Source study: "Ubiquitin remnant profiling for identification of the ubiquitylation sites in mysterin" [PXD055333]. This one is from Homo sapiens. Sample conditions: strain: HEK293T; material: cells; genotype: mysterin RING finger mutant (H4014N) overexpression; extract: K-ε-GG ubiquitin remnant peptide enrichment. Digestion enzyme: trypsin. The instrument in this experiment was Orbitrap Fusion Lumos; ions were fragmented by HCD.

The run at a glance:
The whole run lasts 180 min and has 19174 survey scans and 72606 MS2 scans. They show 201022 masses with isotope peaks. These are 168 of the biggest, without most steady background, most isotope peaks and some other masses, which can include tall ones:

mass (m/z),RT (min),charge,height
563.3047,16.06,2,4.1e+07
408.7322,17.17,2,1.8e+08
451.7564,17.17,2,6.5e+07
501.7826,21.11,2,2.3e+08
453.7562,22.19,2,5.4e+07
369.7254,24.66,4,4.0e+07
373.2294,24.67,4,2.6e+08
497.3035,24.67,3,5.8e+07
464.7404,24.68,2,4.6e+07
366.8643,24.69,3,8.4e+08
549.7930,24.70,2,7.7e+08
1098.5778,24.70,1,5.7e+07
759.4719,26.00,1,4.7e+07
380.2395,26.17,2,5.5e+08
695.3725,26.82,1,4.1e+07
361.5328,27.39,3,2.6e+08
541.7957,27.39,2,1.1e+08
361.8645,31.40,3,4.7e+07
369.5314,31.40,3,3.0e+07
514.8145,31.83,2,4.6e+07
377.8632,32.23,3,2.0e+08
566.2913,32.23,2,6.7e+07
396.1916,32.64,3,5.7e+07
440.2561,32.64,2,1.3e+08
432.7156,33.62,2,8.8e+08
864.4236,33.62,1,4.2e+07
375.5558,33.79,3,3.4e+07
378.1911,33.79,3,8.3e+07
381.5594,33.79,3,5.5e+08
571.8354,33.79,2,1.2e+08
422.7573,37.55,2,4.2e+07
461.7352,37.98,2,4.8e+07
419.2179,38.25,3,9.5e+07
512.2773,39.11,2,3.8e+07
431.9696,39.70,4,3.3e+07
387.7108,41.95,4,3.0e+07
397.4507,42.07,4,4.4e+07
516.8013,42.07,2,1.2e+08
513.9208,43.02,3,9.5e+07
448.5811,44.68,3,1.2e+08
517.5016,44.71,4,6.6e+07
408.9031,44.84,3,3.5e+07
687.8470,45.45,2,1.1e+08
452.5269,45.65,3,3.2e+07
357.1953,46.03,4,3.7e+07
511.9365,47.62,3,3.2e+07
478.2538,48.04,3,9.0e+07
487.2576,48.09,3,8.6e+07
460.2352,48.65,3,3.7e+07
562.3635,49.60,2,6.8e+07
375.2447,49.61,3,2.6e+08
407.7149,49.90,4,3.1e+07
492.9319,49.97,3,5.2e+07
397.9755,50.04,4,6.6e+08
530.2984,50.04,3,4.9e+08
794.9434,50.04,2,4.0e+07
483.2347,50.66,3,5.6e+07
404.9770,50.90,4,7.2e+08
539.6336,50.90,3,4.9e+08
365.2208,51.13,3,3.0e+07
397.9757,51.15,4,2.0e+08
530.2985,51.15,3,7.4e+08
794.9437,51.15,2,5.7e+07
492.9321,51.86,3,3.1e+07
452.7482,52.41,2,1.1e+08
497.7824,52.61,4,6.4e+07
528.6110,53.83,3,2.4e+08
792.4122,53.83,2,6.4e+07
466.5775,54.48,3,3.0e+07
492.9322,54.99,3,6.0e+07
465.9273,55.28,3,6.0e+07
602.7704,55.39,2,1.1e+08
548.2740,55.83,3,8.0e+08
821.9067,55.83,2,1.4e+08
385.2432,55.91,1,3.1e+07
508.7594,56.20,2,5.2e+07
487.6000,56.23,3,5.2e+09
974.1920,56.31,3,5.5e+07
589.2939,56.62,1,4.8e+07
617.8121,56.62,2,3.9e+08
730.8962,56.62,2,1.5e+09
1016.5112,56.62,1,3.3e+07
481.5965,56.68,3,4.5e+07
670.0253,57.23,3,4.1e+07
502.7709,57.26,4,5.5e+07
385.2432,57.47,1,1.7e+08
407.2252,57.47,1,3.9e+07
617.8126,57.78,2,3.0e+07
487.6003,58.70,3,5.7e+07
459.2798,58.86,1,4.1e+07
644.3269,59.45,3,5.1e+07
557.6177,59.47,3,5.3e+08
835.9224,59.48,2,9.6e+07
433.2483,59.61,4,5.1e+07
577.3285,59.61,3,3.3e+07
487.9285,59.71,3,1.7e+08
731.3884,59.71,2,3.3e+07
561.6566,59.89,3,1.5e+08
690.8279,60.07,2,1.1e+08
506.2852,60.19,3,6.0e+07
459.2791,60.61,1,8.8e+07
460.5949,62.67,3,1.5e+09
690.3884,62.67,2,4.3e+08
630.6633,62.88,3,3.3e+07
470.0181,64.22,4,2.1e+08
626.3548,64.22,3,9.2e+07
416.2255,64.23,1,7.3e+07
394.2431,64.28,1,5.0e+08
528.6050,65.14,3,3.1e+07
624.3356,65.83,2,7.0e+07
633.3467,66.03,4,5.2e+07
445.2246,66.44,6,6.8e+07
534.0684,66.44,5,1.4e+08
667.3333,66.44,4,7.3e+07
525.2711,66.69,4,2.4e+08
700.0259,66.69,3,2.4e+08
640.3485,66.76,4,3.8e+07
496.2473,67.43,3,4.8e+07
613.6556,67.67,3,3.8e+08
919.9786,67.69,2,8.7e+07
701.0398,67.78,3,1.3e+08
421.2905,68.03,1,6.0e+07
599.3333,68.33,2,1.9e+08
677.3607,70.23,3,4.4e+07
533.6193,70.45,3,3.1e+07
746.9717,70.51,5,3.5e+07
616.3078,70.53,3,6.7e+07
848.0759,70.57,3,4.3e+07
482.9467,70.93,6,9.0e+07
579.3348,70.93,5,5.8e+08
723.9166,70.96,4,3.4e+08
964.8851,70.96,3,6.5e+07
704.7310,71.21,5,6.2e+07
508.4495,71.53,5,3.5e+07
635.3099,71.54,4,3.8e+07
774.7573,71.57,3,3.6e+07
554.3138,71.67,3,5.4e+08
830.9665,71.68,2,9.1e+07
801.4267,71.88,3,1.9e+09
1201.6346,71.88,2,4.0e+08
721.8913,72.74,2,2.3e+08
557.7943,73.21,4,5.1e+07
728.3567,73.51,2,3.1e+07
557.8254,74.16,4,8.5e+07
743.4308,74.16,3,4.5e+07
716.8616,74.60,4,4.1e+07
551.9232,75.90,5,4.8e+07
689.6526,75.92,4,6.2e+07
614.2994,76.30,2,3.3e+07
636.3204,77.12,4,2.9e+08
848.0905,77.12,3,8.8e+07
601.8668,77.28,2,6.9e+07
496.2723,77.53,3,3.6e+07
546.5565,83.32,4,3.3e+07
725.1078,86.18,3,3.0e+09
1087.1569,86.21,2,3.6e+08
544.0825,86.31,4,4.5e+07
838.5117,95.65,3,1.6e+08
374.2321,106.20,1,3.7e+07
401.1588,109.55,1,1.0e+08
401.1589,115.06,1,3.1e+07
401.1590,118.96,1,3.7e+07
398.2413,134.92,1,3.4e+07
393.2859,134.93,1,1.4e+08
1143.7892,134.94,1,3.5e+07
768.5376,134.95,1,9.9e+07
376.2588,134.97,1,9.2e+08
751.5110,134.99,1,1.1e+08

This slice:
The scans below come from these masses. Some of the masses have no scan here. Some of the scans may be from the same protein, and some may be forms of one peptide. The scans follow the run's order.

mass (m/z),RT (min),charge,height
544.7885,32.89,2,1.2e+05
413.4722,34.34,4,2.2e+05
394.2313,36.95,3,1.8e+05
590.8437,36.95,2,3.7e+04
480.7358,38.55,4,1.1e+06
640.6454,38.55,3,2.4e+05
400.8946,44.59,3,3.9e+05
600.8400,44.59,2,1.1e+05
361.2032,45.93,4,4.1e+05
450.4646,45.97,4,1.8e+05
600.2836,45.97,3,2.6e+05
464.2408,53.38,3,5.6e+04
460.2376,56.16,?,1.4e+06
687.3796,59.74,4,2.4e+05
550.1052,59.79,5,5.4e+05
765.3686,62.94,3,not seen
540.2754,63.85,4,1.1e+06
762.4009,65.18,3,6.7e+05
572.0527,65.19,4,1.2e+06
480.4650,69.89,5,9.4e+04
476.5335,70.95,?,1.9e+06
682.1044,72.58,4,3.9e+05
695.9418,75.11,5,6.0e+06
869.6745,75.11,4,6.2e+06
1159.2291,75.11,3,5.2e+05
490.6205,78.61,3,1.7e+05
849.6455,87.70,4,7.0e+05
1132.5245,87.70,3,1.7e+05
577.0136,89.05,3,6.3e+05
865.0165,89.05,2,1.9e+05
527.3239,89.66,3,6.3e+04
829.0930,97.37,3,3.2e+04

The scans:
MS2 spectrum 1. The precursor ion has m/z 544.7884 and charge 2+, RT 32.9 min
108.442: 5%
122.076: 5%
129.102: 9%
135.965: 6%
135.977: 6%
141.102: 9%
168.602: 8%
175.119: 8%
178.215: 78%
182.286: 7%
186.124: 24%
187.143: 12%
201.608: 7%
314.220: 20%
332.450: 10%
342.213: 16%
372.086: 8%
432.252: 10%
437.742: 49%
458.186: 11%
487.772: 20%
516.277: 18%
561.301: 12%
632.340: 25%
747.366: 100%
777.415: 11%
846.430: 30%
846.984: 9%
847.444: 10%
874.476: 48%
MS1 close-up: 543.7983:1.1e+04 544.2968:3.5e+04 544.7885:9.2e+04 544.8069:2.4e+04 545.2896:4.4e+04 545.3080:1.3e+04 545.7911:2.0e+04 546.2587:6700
Ranking:
1) K[GG]VDAETVGR - firm
Protein: Uridine 5'-monophosphate synthase (UMPS, P11172)
Explained peaks:
- y1, 175.119
- y4, 432.252
- y5, 561.301
- y6, 632.340
- y7, 747.366
- y8, 846.430
- b2, 342.213
- a2, 314.220

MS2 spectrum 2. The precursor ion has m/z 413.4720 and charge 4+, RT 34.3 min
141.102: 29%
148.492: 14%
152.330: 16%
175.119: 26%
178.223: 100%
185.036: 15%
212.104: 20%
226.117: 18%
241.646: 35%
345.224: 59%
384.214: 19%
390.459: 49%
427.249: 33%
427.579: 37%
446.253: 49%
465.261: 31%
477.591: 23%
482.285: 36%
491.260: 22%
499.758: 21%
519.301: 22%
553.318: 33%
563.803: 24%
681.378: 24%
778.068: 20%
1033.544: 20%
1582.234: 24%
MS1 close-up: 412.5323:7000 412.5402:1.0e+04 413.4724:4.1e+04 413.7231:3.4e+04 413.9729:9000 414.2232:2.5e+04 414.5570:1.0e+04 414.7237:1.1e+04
Ranking:
1) EQGGK[GG]DKLQAHGIR - fair
2) EQGGKDK[GG]LQAHGIR - speculative
Protein: Uridine 5'-monophosphate synthase (UMPS, P11172)
Explained peaks under the best match:
- y1, 175.119
- y3, 345.224
- y4, 482.285
- y4++, 241.646
- y5, 553.318
- y6, 681.378
- y9++, 519.301
- y10+++, 427.249
- y11+++, 446.253
- y12+++, 465.261
- y10+++ M+1, 427.579

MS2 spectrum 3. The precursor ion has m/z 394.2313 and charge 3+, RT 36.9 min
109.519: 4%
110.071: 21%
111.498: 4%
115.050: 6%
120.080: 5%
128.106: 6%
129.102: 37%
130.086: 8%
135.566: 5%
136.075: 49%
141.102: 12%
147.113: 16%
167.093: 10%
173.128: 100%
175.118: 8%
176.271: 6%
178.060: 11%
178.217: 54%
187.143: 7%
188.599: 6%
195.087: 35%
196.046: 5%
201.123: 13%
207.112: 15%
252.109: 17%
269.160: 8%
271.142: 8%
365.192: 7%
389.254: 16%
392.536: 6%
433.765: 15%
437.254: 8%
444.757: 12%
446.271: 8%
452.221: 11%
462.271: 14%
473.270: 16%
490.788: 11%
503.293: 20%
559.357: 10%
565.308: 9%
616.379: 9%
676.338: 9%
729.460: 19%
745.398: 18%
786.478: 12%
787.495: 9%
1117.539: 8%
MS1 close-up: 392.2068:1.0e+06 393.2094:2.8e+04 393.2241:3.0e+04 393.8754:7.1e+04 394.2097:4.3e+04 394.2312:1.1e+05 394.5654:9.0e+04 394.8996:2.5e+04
Ranking:
1) SLGHGLINK[GG]K - firm
Protein: WD repeat-containing protein 36 (WDR36, Q8NI36)
Explained peaks:
- y1, 147.113
- y2, 389.254
- y3, 503.293
- y4, 616.379
- y5, 729.460
- y6, 786.478
- y7++, 462.271
- y8++, 490.788
- b2, 201.123
- b5, 452.221
- b6, 565.308
- y1-H2O, 129.102
- y1-NH3, 130.086
- a2, 173.128
- int GHG, 252.109
- int LGHG, 365.192
- immonium H, 110.071

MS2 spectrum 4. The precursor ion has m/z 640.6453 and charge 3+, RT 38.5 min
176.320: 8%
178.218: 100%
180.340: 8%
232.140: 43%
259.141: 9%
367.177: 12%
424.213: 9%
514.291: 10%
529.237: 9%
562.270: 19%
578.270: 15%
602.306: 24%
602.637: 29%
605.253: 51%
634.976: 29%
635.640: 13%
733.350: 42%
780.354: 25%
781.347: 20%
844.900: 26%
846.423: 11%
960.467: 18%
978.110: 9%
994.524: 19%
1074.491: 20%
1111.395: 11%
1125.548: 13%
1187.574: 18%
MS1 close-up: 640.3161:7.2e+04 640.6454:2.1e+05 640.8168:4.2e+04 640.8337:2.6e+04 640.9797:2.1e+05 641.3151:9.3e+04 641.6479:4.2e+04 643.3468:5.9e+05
Ranking:
1) DK[GG]RPEGYNLKEEDGR - good
Protein: Serine/threonine-protein phosphatase 2A 55 kDa regulatory subunit B alpha isoform (PPP2R2A, P63151)
Explained peaks:
- y2, 232.140
- y5, 605.253
- y6, 733.350
- y6++, 367.177
- y7, 846.423
- y9++, 562.270
- y14+++, 602.306
- b7, 960.467
- b8, 1074.491
- b9, 1187.574
- b13++, 844.900
- b6-NH3, 780.354
- b8-NH3++, 529.237
- parent-NH3+++, 634.976
- y14+++ M+1, 602.637

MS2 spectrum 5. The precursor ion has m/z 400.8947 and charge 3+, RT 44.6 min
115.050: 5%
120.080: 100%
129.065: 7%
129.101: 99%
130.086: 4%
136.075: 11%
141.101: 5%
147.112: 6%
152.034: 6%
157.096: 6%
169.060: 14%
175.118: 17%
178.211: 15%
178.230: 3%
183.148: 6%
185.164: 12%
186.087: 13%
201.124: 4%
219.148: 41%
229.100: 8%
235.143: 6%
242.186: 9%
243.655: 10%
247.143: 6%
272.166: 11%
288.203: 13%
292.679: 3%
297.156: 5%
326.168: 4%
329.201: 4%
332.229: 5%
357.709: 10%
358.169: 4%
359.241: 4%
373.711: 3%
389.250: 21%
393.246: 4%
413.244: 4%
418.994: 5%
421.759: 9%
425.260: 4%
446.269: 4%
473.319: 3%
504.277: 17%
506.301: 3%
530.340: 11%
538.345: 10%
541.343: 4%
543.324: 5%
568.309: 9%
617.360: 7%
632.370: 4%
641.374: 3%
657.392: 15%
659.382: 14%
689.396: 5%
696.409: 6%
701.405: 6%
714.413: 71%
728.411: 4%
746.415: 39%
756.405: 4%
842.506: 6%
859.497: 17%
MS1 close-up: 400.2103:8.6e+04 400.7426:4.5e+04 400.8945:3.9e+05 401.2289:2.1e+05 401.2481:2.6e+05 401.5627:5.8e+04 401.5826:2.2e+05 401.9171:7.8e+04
Ranking:
1) GQGVLSEK[GG]LR - firm
Protein: Isoform 2 of Receptor expression-enhancing protein 2 (REEP2, Q9BRK0-2)
Explained peaks:
- y1, 175.118
- y2, 288.203
- y3, 530.340
- y4, 659.382
- y5, 746.415
- y5++, 373.711
- y6, 859.497
- b2, 186.087
- y4-H2O, 641.374
- y5-H2O, 728.411
- b2-NH3, 169.060

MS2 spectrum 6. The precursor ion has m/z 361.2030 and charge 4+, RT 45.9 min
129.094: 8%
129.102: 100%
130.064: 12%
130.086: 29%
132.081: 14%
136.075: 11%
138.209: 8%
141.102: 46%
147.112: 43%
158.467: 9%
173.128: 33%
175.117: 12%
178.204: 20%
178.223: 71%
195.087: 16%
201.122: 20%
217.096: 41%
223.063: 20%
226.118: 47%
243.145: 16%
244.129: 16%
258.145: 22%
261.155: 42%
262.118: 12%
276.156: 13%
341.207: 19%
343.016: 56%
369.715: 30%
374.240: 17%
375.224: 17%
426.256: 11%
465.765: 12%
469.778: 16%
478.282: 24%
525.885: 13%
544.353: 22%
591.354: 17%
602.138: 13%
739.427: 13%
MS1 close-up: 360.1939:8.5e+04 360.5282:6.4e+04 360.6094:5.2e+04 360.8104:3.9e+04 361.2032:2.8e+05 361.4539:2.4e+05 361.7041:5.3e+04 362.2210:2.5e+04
Ranking:
1) FNK[GG]SLGHGLINK - firm
Protein: WD repeat-containing protein 36 (WDR36, Q8NI36)
Explained peaks:
- y1, 147.112
- y2, 261.155
- y3, 374.240
- y5, 544.353
- y6++, 341.207
- y7++, 369.715
- y8++, 426.256
- y9++, 469.778
- b2, 262.118
- y1-H2O, 129.102
- y1-NH3, 130.086
- y2-H2O, 243.145
- y2-NH3, 244.129
- int SLG, 258.145

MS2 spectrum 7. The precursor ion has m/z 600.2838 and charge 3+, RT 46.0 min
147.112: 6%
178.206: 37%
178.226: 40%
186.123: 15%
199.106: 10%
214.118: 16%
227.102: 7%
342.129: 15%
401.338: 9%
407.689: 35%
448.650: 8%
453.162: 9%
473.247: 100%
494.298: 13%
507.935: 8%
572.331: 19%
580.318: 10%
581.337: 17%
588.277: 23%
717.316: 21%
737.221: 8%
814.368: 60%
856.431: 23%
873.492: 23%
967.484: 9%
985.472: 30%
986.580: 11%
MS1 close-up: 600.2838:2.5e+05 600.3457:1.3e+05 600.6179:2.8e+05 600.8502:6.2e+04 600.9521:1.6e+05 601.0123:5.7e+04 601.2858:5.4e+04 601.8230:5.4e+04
Ranking:
1) HSK[GG]LFEEPEDPSNR - good
Protein: Serine/threonine-protein phosphatase 2A 55 kDa regulatory subunit B alpha isoform (PPP2R2A, P63151) (or a close relative)
Explained peaks:
- y4, 473.247
- y5, 588.277
- y6, 717.316
- y7, 814.368
- y7++, 407.689
- b4, 580.318
- b6, 856.431
- b7, 985.472
- int EP-CO, 199.106
- int EP, 227.102
- int PED, 342.129

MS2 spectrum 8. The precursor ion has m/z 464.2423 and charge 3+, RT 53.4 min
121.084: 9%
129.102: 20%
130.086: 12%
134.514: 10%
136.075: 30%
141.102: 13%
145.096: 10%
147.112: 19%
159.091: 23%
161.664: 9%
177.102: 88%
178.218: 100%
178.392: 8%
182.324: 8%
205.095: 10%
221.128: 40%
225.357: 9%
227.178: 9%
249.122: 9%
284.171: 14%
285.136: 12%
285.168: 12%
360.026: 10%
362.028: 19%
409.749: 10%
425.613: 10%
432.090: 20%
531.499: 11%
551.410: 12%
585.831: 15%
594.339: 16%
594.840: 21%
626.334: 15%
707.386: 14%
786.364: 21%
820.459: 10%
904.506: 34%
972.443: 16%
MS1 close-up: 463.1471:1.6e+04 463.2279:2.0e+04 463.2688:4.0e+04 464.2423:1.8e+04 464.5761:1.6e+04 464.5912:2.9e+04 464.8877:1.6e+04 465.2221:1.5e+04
Ranking: no confident match

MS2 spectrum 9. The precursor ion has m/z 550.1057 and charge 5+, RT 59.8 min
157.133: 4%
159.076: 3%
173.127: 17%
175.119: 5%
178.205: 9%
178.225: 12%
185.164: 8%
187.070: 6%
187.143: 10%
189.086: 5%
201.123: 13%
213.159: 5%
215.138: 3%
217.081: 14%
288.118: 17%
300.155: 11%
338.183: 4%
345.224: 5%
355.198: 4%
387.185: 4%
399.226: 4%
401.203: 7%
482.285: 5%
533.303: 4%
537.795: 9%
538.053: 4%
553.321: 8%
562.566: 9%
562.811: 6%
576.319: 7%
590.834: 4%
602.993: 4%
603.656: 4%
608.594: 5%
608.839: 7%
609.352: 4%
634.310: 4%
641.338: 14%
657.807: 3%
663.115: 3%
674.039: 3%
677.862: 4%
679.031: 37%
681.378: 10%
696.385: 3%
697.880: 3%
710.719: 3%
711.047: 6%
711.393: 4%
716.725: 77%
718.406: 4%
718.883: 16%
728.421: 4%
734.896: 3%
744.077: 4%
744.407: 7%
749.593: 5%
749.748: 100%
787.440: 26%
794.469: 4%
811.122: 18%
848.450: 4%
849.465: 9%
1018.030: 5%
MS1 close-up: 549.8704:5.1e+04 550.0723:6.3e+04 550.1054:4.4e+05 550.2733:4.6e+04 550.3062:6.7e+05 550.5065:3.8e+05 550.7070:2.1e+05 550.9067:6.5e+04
Ranking:
1) VTDAIVLLDREQGGKDK[GG]LQAHGIR - fair
2) VTDAIVLLDREQGGK[GG]DKLQAHGIR - speculative
Protein: Uridine 5'-monophosphate synthase (UMPS, P11172)
Explained peaks under the best match:
- y1, 175.119
- y3, 345.224
- y4, 482.285
- y5, 553.321
- y6, 681.378
- y7, 794.469
- y9++, 576.319
- y15+++, 602.993
- y16+++, 641.338
- y17+++, 679.031
- y18+++, 716.725
- y19+++, 749.748
- y20+++, 787.440
- y21+++, 811.122
- y22+++, 849.465
- b2, 201.123
- b4, 387.185
- a2, 173.127
- int DA-CO, 159.076
- int IV-CO, 185.164
- int DA, 187.070
- int TD-CO, 189.086
- int IV, 213.159
- int TD, 217.081
- int TDA, 288.118
- int DAI, 300.155
- int DAIV, 399.226
- int TDAI, 401.203

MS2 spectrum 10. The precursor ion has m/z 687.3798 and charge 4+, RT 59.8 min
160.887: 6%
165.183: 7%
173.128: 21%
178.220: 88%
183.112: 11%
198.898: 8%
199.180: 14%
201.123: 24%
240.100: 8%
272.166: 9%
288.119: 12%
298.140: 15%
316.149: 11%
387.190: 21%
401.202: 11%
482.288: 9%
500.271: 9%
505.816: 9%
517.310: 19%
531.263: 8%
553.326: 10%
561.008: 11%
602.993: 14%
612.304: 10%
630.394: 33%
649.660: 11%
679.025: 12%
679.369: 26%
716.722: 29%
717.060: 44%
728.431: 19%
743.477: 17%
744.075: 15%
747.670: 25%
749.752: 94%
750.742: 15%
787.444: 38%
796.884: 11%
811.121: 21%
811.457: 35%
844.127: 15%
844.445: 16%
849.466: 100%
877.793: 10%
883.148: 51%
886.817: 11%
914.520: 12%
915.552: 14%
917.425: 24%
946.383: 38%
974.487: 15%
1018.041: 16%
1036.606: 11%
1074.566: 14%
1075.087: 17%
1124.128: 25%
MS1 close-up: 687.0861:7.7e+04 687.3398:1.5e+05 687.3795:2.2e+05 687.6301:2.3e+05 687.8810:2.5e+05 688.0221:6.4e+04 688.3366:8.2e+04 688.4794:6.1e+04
Ranking:
1) VTDAIVLLDREQGGKDK[GG]LQAHGIR - fair
2) VTDAIVLLDREQGGK[GG]DKLQAHGIR - speculative
Protein: Uridine 5'-monophosphate synthase (UMPS, P11172)
Explained peaks under the best match:
- y4, 482.288
- y5, 553.326
- y8, 1036.606
- y15+++, 602.993
- y17++, 1018.041
- y17+++, 679.025
- y18++, 1074.566
- y18+++, 716.722
- y19++, 1124.128
- y19+++, 749.752
- y20+++, 787.444
- y21+++, 811.121
- y22+++, 849.466
- y23+++, 883.148
- b2, 201.123
- b3, 316.149
- b4, 387.190
- b5, 500.271
- b2-H2O, 183.112
- b3-H2O, 298.140
- a2, 173.128
- int TDA, 288.119
- int TDAI, 401.202
- y18+++ M+1, 717.060
- y21+++ M+1, 811.457

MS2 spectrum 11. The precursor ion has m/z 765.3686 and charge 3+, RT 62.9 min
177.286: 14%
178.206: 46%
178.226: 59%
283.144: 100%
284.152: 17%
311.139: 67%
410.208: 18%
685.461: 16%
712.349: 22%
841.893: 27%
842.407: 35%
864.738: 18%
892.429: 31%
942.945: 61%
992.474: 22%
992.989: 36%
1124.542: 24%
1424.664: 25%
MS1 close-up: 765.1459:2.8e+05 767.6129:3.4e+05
Ranking:
1) FYVTTC[Carbamidomethyl]VGK[GG]SFHTYDVQK - good
Protein: WD repeat-containing protein 36 (WDR36, Q8NI36)
Explained peaks:
- y9, 1124.542
- y11++, 712.349
- y13++, 841.893
- y14++, 892.429
- y15++, 942.945
- y16++, 992.474
- b2, 311.139
- b3, 410.208
- a2, 283.144

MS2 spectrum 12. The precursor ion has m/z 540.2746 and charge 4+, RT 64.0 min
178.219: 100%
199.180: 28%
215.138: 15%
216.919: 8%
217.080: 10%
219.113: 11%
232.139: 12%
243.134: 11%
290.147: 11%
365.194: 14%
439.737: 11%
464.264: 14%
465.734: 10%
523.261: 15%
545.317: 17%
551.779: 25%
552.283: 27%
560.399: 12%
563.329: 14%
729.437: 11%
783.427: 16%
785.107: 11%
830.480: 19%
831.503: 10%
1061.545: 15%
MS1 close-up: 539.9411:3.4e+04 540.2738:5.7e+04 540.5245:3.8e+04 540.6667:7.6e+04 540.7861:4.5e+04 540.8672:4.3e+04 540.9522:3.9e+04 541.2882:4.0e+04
Ranking:
1) NLHVVFTMNPSSEGLK[GG]DR - good
Protein: Cytoplasmic dynein 1 heavy chain 1 (DYNC1H1, Q14204)
Explained peaks:
- y2, 290.147
- y9++, 551.779
- b3, 365.194
- b4, 464.264
- b5, 563.329
- b5-H2O, 545.317
- y9++ M+1, 552.283

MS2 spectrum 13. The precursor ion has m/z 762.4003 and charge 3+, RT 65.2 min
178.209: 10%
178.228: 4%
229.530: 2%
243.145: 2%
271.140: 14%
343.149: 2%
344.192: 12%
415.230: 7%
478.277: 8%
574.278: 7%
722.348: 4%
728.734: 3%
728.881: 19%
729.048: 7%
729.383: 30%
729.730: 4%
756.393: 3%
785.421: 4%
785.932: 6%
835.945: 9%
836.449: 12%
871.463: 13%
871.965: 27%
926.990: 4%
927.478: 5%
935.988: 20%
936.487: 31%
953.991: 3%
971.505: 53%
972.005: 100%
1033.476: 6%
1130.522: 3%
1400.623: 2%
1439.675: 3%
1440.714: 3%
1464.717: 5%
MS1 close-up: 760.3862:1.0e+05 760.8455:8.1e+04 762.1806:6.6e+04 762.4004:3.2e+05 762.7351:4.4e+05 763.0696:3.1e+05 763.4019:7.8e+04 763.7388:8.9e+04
Ranking:
1) TK[GG]AEATIPLVPGRDEDFVGR - good
Protein: NEDD4 family-interacting protein 1 (NDFIP1, Q9BT67)
Explained peaks:
- y4, 478.277
- y6, 722.348
- y10++, 574.278
- y13++, 728.881
- y14++, 785.421
- y15++, 835.945
- y16++, 871.463
- y17++, 935.988
- y18++, 971.505
- b2, 344.192
- b3, 415.230
- y9-NH3, 1033.476
- y10-NH3, 1130.522
- y17-NH3++, 927.478
- parent-H2O+++, 756.393
- y13++ M+1, 729.383
- y15++ M+1, 836.449
- y17++ M+1, 936.487
- y18++ M+1, 972.005

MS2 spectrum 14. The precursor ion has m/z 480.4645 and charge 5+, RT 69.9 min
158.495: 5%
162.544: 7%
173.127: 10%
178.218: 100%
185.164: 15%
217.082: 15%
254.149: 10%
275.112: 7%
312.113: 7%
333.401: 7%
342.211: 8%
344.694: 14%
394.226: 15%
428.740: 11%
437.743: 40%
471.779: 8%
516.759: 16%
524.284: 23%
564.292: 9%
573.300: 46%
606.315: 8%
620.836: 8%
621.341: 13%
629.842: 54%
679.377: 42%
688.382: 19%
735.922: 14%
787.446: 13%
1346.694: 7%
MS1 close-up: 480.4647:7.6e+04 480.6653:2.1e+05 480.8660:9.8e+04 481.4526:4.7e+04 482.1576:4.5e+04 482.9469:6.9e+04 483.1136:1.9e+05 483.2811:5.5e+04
Ranking:
1) EGLK[GG]VTDAIVLLDREQGGKDK - good
Protein: Uridine 5'-monophosphate synthase (UMPS, P11172)
Explained peaks:
- y9++, 516.759
- y10++, 573.300
- y11++, 629.842
- y12++, 679.377
- y13++, 735.922
- y10-H2O++, 564.292
- y11-H2O++, 620.836
- b4-H2O, 524.284

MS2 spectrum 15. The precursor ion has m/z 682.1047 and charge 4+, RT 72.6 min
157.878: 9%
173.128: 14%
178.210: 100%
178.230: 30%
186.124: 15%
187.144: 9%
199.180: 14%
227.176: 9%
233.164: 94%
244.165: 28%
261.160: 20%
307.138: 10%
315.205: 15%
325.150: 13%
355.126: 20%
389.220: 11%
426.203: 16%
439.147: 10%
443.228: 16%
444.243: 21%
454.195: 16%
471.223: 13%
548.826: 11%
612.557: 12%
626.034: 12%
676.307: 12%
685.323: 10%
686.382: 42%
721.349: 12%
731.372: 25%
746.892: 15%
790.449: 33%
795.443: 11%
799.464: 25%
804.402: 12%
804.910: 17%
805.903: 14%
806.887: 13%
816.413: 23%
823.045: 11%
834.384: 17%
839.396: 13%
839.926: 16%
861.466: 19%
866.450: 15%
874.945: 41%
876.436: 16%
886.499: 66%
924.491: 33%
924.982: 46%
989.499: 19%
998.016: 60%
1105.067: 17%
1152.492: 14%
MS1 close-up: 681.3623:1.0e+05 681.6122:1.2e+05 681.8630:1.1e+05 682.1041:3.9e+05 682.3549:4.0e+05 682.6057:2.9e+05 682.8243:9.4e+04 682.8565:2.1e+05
Ranking:
1) FIQENVFVAANHN[Deamidated]GSPLSIK[GG]EAPK - good
Protein: Uridine 5'-monophosphate synthase (UMPS, P11172)
Explained peaks:
- y2, 244.165
- y3, 315.205
- y4, 444.243
- y5, 686.382
- y6, 799.464
- y7, 886.499
- y9++, 548.826
- y13++, 746.892
- y16++, 874.945
- y17++, 924.491
- y18++, 998.016
- b2, 261.160
- b3, 389.220
- b6, 731.372
- b21+++, 804.402
- y16-NH3++, 866.450
- y18-NH3++, 989.499
- b15-NH3++, 806.887
- a2, 233.164
- int K[GG]EA, 443.228
- int QENV, 471.223

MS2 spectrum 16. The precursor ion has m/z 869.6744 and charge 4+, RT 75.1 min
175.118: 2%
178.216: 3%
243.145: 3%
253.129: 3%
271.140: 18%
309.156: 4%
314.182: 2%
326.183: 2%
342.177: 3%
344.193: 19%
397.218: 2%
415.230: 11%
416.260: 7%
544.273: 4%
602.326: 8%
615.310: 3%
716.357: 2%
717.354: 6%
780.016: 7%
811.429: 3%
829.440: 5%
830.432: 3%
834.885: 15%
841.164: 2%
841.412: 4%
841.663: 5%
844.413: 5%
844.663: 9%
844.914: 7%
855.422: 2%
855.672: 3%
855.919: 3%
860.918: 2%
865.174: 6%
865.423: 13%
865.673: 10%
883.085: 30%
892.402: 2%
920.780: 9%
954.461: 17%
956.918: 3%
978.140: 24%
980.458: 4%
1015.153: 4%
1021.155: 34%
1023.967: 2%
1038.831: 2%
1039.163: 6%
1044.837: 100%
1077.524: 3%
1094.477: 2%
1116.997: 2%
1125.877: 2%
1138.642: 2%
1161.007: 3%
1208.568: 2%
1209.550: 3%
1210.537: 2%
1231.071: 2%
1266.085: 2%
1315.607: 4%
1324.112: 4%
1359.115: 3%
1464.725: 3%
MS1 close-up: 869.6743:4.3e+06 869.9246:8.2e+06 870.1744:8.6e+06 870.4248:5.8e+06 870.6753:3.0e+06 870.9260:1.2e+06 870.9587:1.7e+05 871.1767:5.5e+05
Against scan 13, this peptide measures about 1190.49 Da heavier. The peaks in common include scan 13's b2 and b3. Moved by the same mass, divided by the ion's charge: scan 13's y13++ to 1324.112 (y23++ here).
Ranking:
1) TK[GG]AEATIPLVPGRDEDFVGRDDFDDADQLR - firm
Protein: NEDD4 family-interacting protein 1 (NDFIP1, Q9BT67)
Explained peaks:
- y1, 175.118
- y3, 416.260
- y5, 602.326
- y6, 717.354
- y9, 1094.477
- y14++, 834.885
- y15++, 892.402
- y16++, 956.918
- y20+++, 780.016
- y23++, 1324.112
- y23+++, 883.085
- y24+++, 920.780
- y25+++, 954.461
- y26+++, 978.140
- y27+++, 1021.155
- y28+++, 1044.837
- y29++++, 844.413
- b2, 344.193
- b3, 415.230
- b4, 544.273
- b5, 615.310
- b6, 716.357
- b7, 829.440
- b10, 1138.642
- y20-NH3++, 1161.007
- y21-NH3++, 1210.537
- y23-NH3++, 1315.607
- b2-H2O, 326.183
- b3-H2O, 397.218
- b7-H2O, 811.429
- parent-H2O++++, 865.174
- parent-NH3++++, 865.423
- int K[GG]A, 314.182
- y29++++ M+1, 844.663
- y29++++ M+2, 844.914
- parent-NH3++++ M+1, 865.673

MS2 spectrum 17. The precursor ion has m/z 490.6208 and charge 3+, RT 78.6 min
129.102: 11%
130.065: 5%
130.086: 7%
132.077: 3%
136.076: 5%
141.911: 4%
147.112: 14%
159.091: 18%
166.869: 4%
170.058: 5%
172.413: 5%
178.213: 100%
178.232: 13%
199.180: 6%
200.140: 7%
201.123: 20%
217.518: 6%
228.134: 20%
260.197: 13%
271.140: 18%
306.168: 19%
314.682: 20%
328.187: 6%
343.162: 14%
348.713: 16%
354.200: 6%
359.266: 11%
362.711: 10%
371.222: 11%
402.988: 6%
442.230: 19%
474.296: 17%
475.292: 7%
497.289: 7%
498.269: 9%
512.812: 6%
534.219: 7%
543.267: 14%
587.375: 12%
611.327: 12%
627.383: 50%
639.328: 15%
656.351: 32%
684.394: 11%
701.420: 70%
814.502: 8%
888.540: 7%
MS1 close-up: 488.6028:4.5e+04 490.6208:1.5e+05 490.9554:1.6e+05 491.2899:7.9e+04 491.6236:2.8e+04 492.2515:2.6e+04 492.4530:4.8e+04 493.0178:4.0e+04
Ranking:
1) WK[GG]NLLNLDVIK - firm
Protein: WD repeat-containing protein 36 (WDR36, Q8NI36)
Explained peaks:
- y1, 147.112
- y2, 260.197
- y3, 359.266
- y4, 474.296
- y5, 587.375
- y6, 701.420
- y7, 814.502
- b3, 543.267
- b4, 656.351
- y1-H2O, 129.102
- y1-NH3, 130.086
- y6-NH3, 684.394
- y9-NH3++, 512.812
- b4-NH3, 639.328
- int LDV, 328.187
- int NLD, 343.162
- int NLDV, 442.230
- immonium W, 159.091

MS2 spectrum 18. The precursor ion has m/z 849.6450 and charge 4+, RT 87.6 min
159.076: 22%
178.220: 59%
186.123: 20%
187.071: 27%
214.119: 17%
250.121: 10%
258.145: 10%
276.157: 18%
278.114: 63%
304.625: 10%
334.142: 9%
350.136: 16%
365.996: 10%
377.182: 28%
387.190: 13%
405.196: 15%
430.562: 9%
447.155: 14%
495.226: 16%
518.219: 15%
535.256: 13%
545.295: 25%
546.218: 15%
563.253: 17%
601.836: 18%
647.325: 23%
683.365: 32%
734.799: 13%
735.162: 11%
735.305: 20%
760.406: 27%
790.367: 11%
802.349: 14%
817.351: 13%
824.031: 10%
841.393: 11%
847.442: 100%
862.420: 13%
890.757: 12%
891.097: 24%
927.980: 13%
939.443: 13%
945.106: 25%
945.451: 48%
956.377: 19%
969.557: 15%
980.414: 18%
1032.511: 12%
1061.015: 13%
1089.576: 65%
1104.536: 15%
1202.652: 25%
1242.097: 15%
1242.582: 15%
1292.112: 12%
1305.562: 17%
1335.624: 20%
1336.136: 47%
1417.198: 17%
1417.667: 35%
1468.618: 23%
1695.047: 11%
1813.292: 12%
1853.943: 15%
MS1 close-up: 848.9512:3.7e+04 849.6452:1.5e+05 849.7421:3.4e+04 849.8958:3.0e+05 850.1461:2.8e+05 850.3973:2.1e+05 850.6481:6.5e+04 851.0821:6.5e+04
Ranking:
1) GEYNVYSTFQSHEPEFDYLK[GG]SLEIEEK - firm
Protein: Serine/threonine-protein phosphatase 2A 55 kDa regulatory subunit B alpha isoform (PPP2R2A, P63151) (or a close relative)
Explained peaks:
- y2, 276.157
- y3, 405.196
- y5, 647.325
- y6, 760.406
- y7, 847.442
- y8, 1089.576
- y8++, 545.295
- y9, 1202.652
- y9++, 601.836
- y10++, 683.365
- y14, 1853.943
- y20++, 1292.112
- y21++, 1335.624
- y21+++, 890.757
- y22+++, 945.106
- b2, 187.071
- b3, 350.136
- b5, 563.253
- y2-H2O, 258.145
- y3-H2O, 387.190
- b4-NH3, 447.155
- b5-NH3, 546.218
- a2, 159.076
- int NV-CO, 186.123
- int NV, 214.119
- int YN-CO, 250.121
- int YN, 278.114
- int YNV, 377.182
- y21+++ M+1, 891.097
- y21++ M+1, 1336.136

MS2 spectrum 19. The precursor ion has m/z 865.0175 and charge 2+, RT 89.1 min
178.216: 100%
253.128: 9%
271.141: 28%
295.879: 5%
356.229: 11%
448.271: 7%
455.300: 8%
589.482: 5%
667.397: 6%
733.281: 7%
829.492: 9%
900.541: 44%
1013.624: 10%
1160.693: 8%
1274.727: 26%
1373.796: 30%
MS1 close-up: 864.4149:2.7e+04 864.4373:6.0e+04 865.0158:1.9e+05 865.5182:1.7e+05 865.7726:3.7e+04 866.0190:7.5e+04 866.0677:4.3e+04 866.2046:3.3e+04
Ranking:
1) LK[GG]VNFLPEIITLSK - good
Protein: Cytoplasmic dynein 1 heavy chain 1 (DYNC1H1, Q14204)
Explained peaks:
- y4, 448.271
- y8, 900.541
- y9, 1013.624
- y10, 1160.693
- y11, 1274.727
- y12, 1373.796
- b2, 356.229
- b3, 455.300
- b6, 829.492

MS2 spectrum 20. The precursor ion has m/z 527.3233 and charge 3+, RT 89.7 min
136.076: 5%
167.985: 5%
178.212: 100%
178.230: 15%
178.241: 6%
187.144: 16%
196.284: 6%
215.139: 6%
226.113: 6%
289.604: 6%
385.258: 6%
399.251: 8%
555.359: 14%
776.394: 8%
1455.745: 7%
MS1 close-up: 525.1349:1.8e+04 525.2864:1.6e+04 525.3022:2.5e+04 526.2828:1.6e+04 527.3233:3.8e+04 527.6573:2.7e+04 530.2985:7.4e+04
Ranking:
1) TLINELVK[GG]GILPR - good
Protein: Cytoplasmic dynein 1 heavy chain 1 (DYNC1H1, Q14204)
Explained peaks:
- y3, 385.258
- y5, 555.359
- y6++, 399.251
- b2, 215.139
- a2, 187.144

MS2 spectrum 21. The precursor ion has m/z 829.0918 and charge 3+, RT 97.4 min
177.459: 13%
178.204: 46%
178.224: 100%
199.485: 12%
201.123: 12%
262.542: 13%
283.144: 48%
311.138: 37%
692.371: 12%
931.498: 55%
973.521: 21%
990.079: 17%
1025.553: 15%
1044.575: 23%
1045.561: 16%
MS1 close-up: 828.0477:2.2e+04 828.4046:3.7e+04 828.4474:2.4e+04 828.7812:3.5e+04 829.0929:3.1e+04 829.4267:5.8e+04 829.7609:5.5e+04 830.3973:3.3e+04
Ranking:
1) FYFVGDEDLLEIIGNSK[GG]NVAK - tentative
Protein: Cytoplasmic dynein 1 heavy chain 1 (DYNC1H1, Q14204), if the peptide is right
Explained peaks:
- y8, 931.498
- y9, 1044.575
- b2, 311.138
- y2-NH3, 201.123
- a2, 283.144

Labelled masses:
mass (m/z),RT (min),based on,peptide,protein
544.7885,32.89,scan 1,K[GG]VDAETVGR,UMPS
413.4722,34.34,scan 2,EQGGK[GG]DKLQAHGIR (site uncertain),UMPS
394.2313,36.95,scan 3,SLGHGLINK[GG]K,WDR36
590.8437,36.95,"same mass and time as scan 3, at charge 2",SLGHGLINK[GG]K,WDR36
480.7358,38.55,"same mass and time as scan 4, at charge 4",DK[GG]RPEGYNLKEEDGR,PPP2R2A
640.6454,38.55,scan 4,DK[GG]RPEGYNLKEEDGR,PPP2R2A
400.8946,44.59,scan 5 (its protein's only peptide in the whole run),GQGVLSEK[GG]LR,REEP2 (rests on one peptide)
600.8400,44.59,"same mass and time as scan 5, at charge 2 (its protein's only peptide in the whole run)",GQGVLSEK[GG]LR,REEP2 (rests on one peptide)
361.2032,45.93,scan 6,FNK[GG]SLGHGLINK,WDR36
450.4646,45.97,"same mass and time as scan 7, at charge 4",HSK[GG]LFEEPEDPSNR,PPP2R2A (or a close relative)
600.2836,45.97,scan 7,HSK[GG]LFEEPEDPSNR,PPP2R2A (or a close relative)
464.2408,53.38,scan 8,unknown,-
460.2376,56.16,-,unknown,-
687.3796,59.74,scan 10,VTDAIVLLDREQGGKDK[GG]LQAHGIR (site uncertain),UMPS
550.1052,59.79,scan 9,VTDAIVLLDREQGGKDK[GG]LQAHGIR (site uncertain),UMPS
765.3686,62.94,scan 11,FYVTTC[Carbamidomethyl]VGK[GG]SFHTYDVQK,WDR36
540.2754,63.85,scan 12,NLHVVFTMNPSSEGLK[GG]DR,DYNC1H1
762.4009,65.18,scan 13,TK[GG]AEATIPLVPGRDEDFVGR,NDFIP1
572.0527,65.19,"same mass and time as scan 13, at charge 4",TK[GG]AEATIPLVPGRDEDFVGR,NDFIP1
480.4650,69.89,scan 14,EGLK[GG]VTDAIVLLDREQGGKDK,UMPS
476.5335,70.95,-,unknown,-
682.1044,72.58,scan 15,FIQENVFVAANHN[Deamidated]GSPLSIK[GG]EAPK,UMPS
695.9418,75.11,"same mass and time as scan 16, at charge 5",TK[GG]AEATIPLVPGRDEDFVGRDDFDDADQLR,NDFIP1
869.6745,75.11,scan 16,TK[GG]AEATIPLVPGRDEDFVGRDDFDDADQLR,NDFIP1
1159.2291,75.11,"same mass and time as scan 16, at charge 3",TK[GG]AEATIPLVPGRDEDFVGRDDFDDADQLR,NDFIP1
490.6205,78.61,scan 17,WK[GG]NLLNLDVIK,WDR36
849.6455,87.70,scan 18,GEYNVYSTFQSHEPEFDYLK[GG]SLEIEEK,PPP2R2A (or a close relative)
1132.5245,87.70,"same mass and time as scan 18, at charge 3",GEYNVYSTFQSHEPEFDYLK[GG]SLEIEEK,PPP2R2A (or a close relative)
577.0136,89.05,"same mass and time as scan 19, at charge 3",LK[GG]VNFLPEIITLSK,DYNC1H1
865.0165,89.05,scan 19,LK[GG]VNFLPEIITLSK,DYNC1H1
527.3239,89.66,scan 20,TLINELVK[GG]GILPR,DYNC1H1
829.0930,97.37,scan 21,FYFVGDEDLLEIIGNSK[GG]NVAK (uncertain),"DYNC1H1, if the peptide is right"

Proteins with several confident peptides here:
- Scans 1, 2, 9, 10, 14 and 15: 5 peptides of Uridine 5'-monophosphate synthase (UMPS, P11172). These scans cover residues 142-169, 188-196 and 200-223 of its 480 residues.
- Scans 3, 6, 11 and 17: 4 peptides of WD repeat-containing protein 36 (WDR36, Q8NI36). These scans cover residues 40-57, 358-370 and 706-716 of its 895 residues.
- Scans 4, 7 and 18: 3 peptides of Serine/threonine-protein phosphatase 2A 55 kDa regulatory subunit B alpha isoform (PPP2R2A, P63151). These scans cover residues 69-95, 128-142 and 265-278 of its 447 residues. 2 of the peptides could also come from a close relative.
- Scans 12, 19 and 20: 3 peptides of Cytoplasmic dynein 1 heavy chain 1 (DYNC1H1, Q14204). These scans cover residues 735-748, 3061-3078 and 4450-4462 of its 4646 residues. Scan 21 may belong here too.
- Scans 13 and 16: 2 peptides of NEDD4 family-interacting protein 1 (NDFIP1, Q9BT67). These scans cover residues 82-111 of its 221 residues.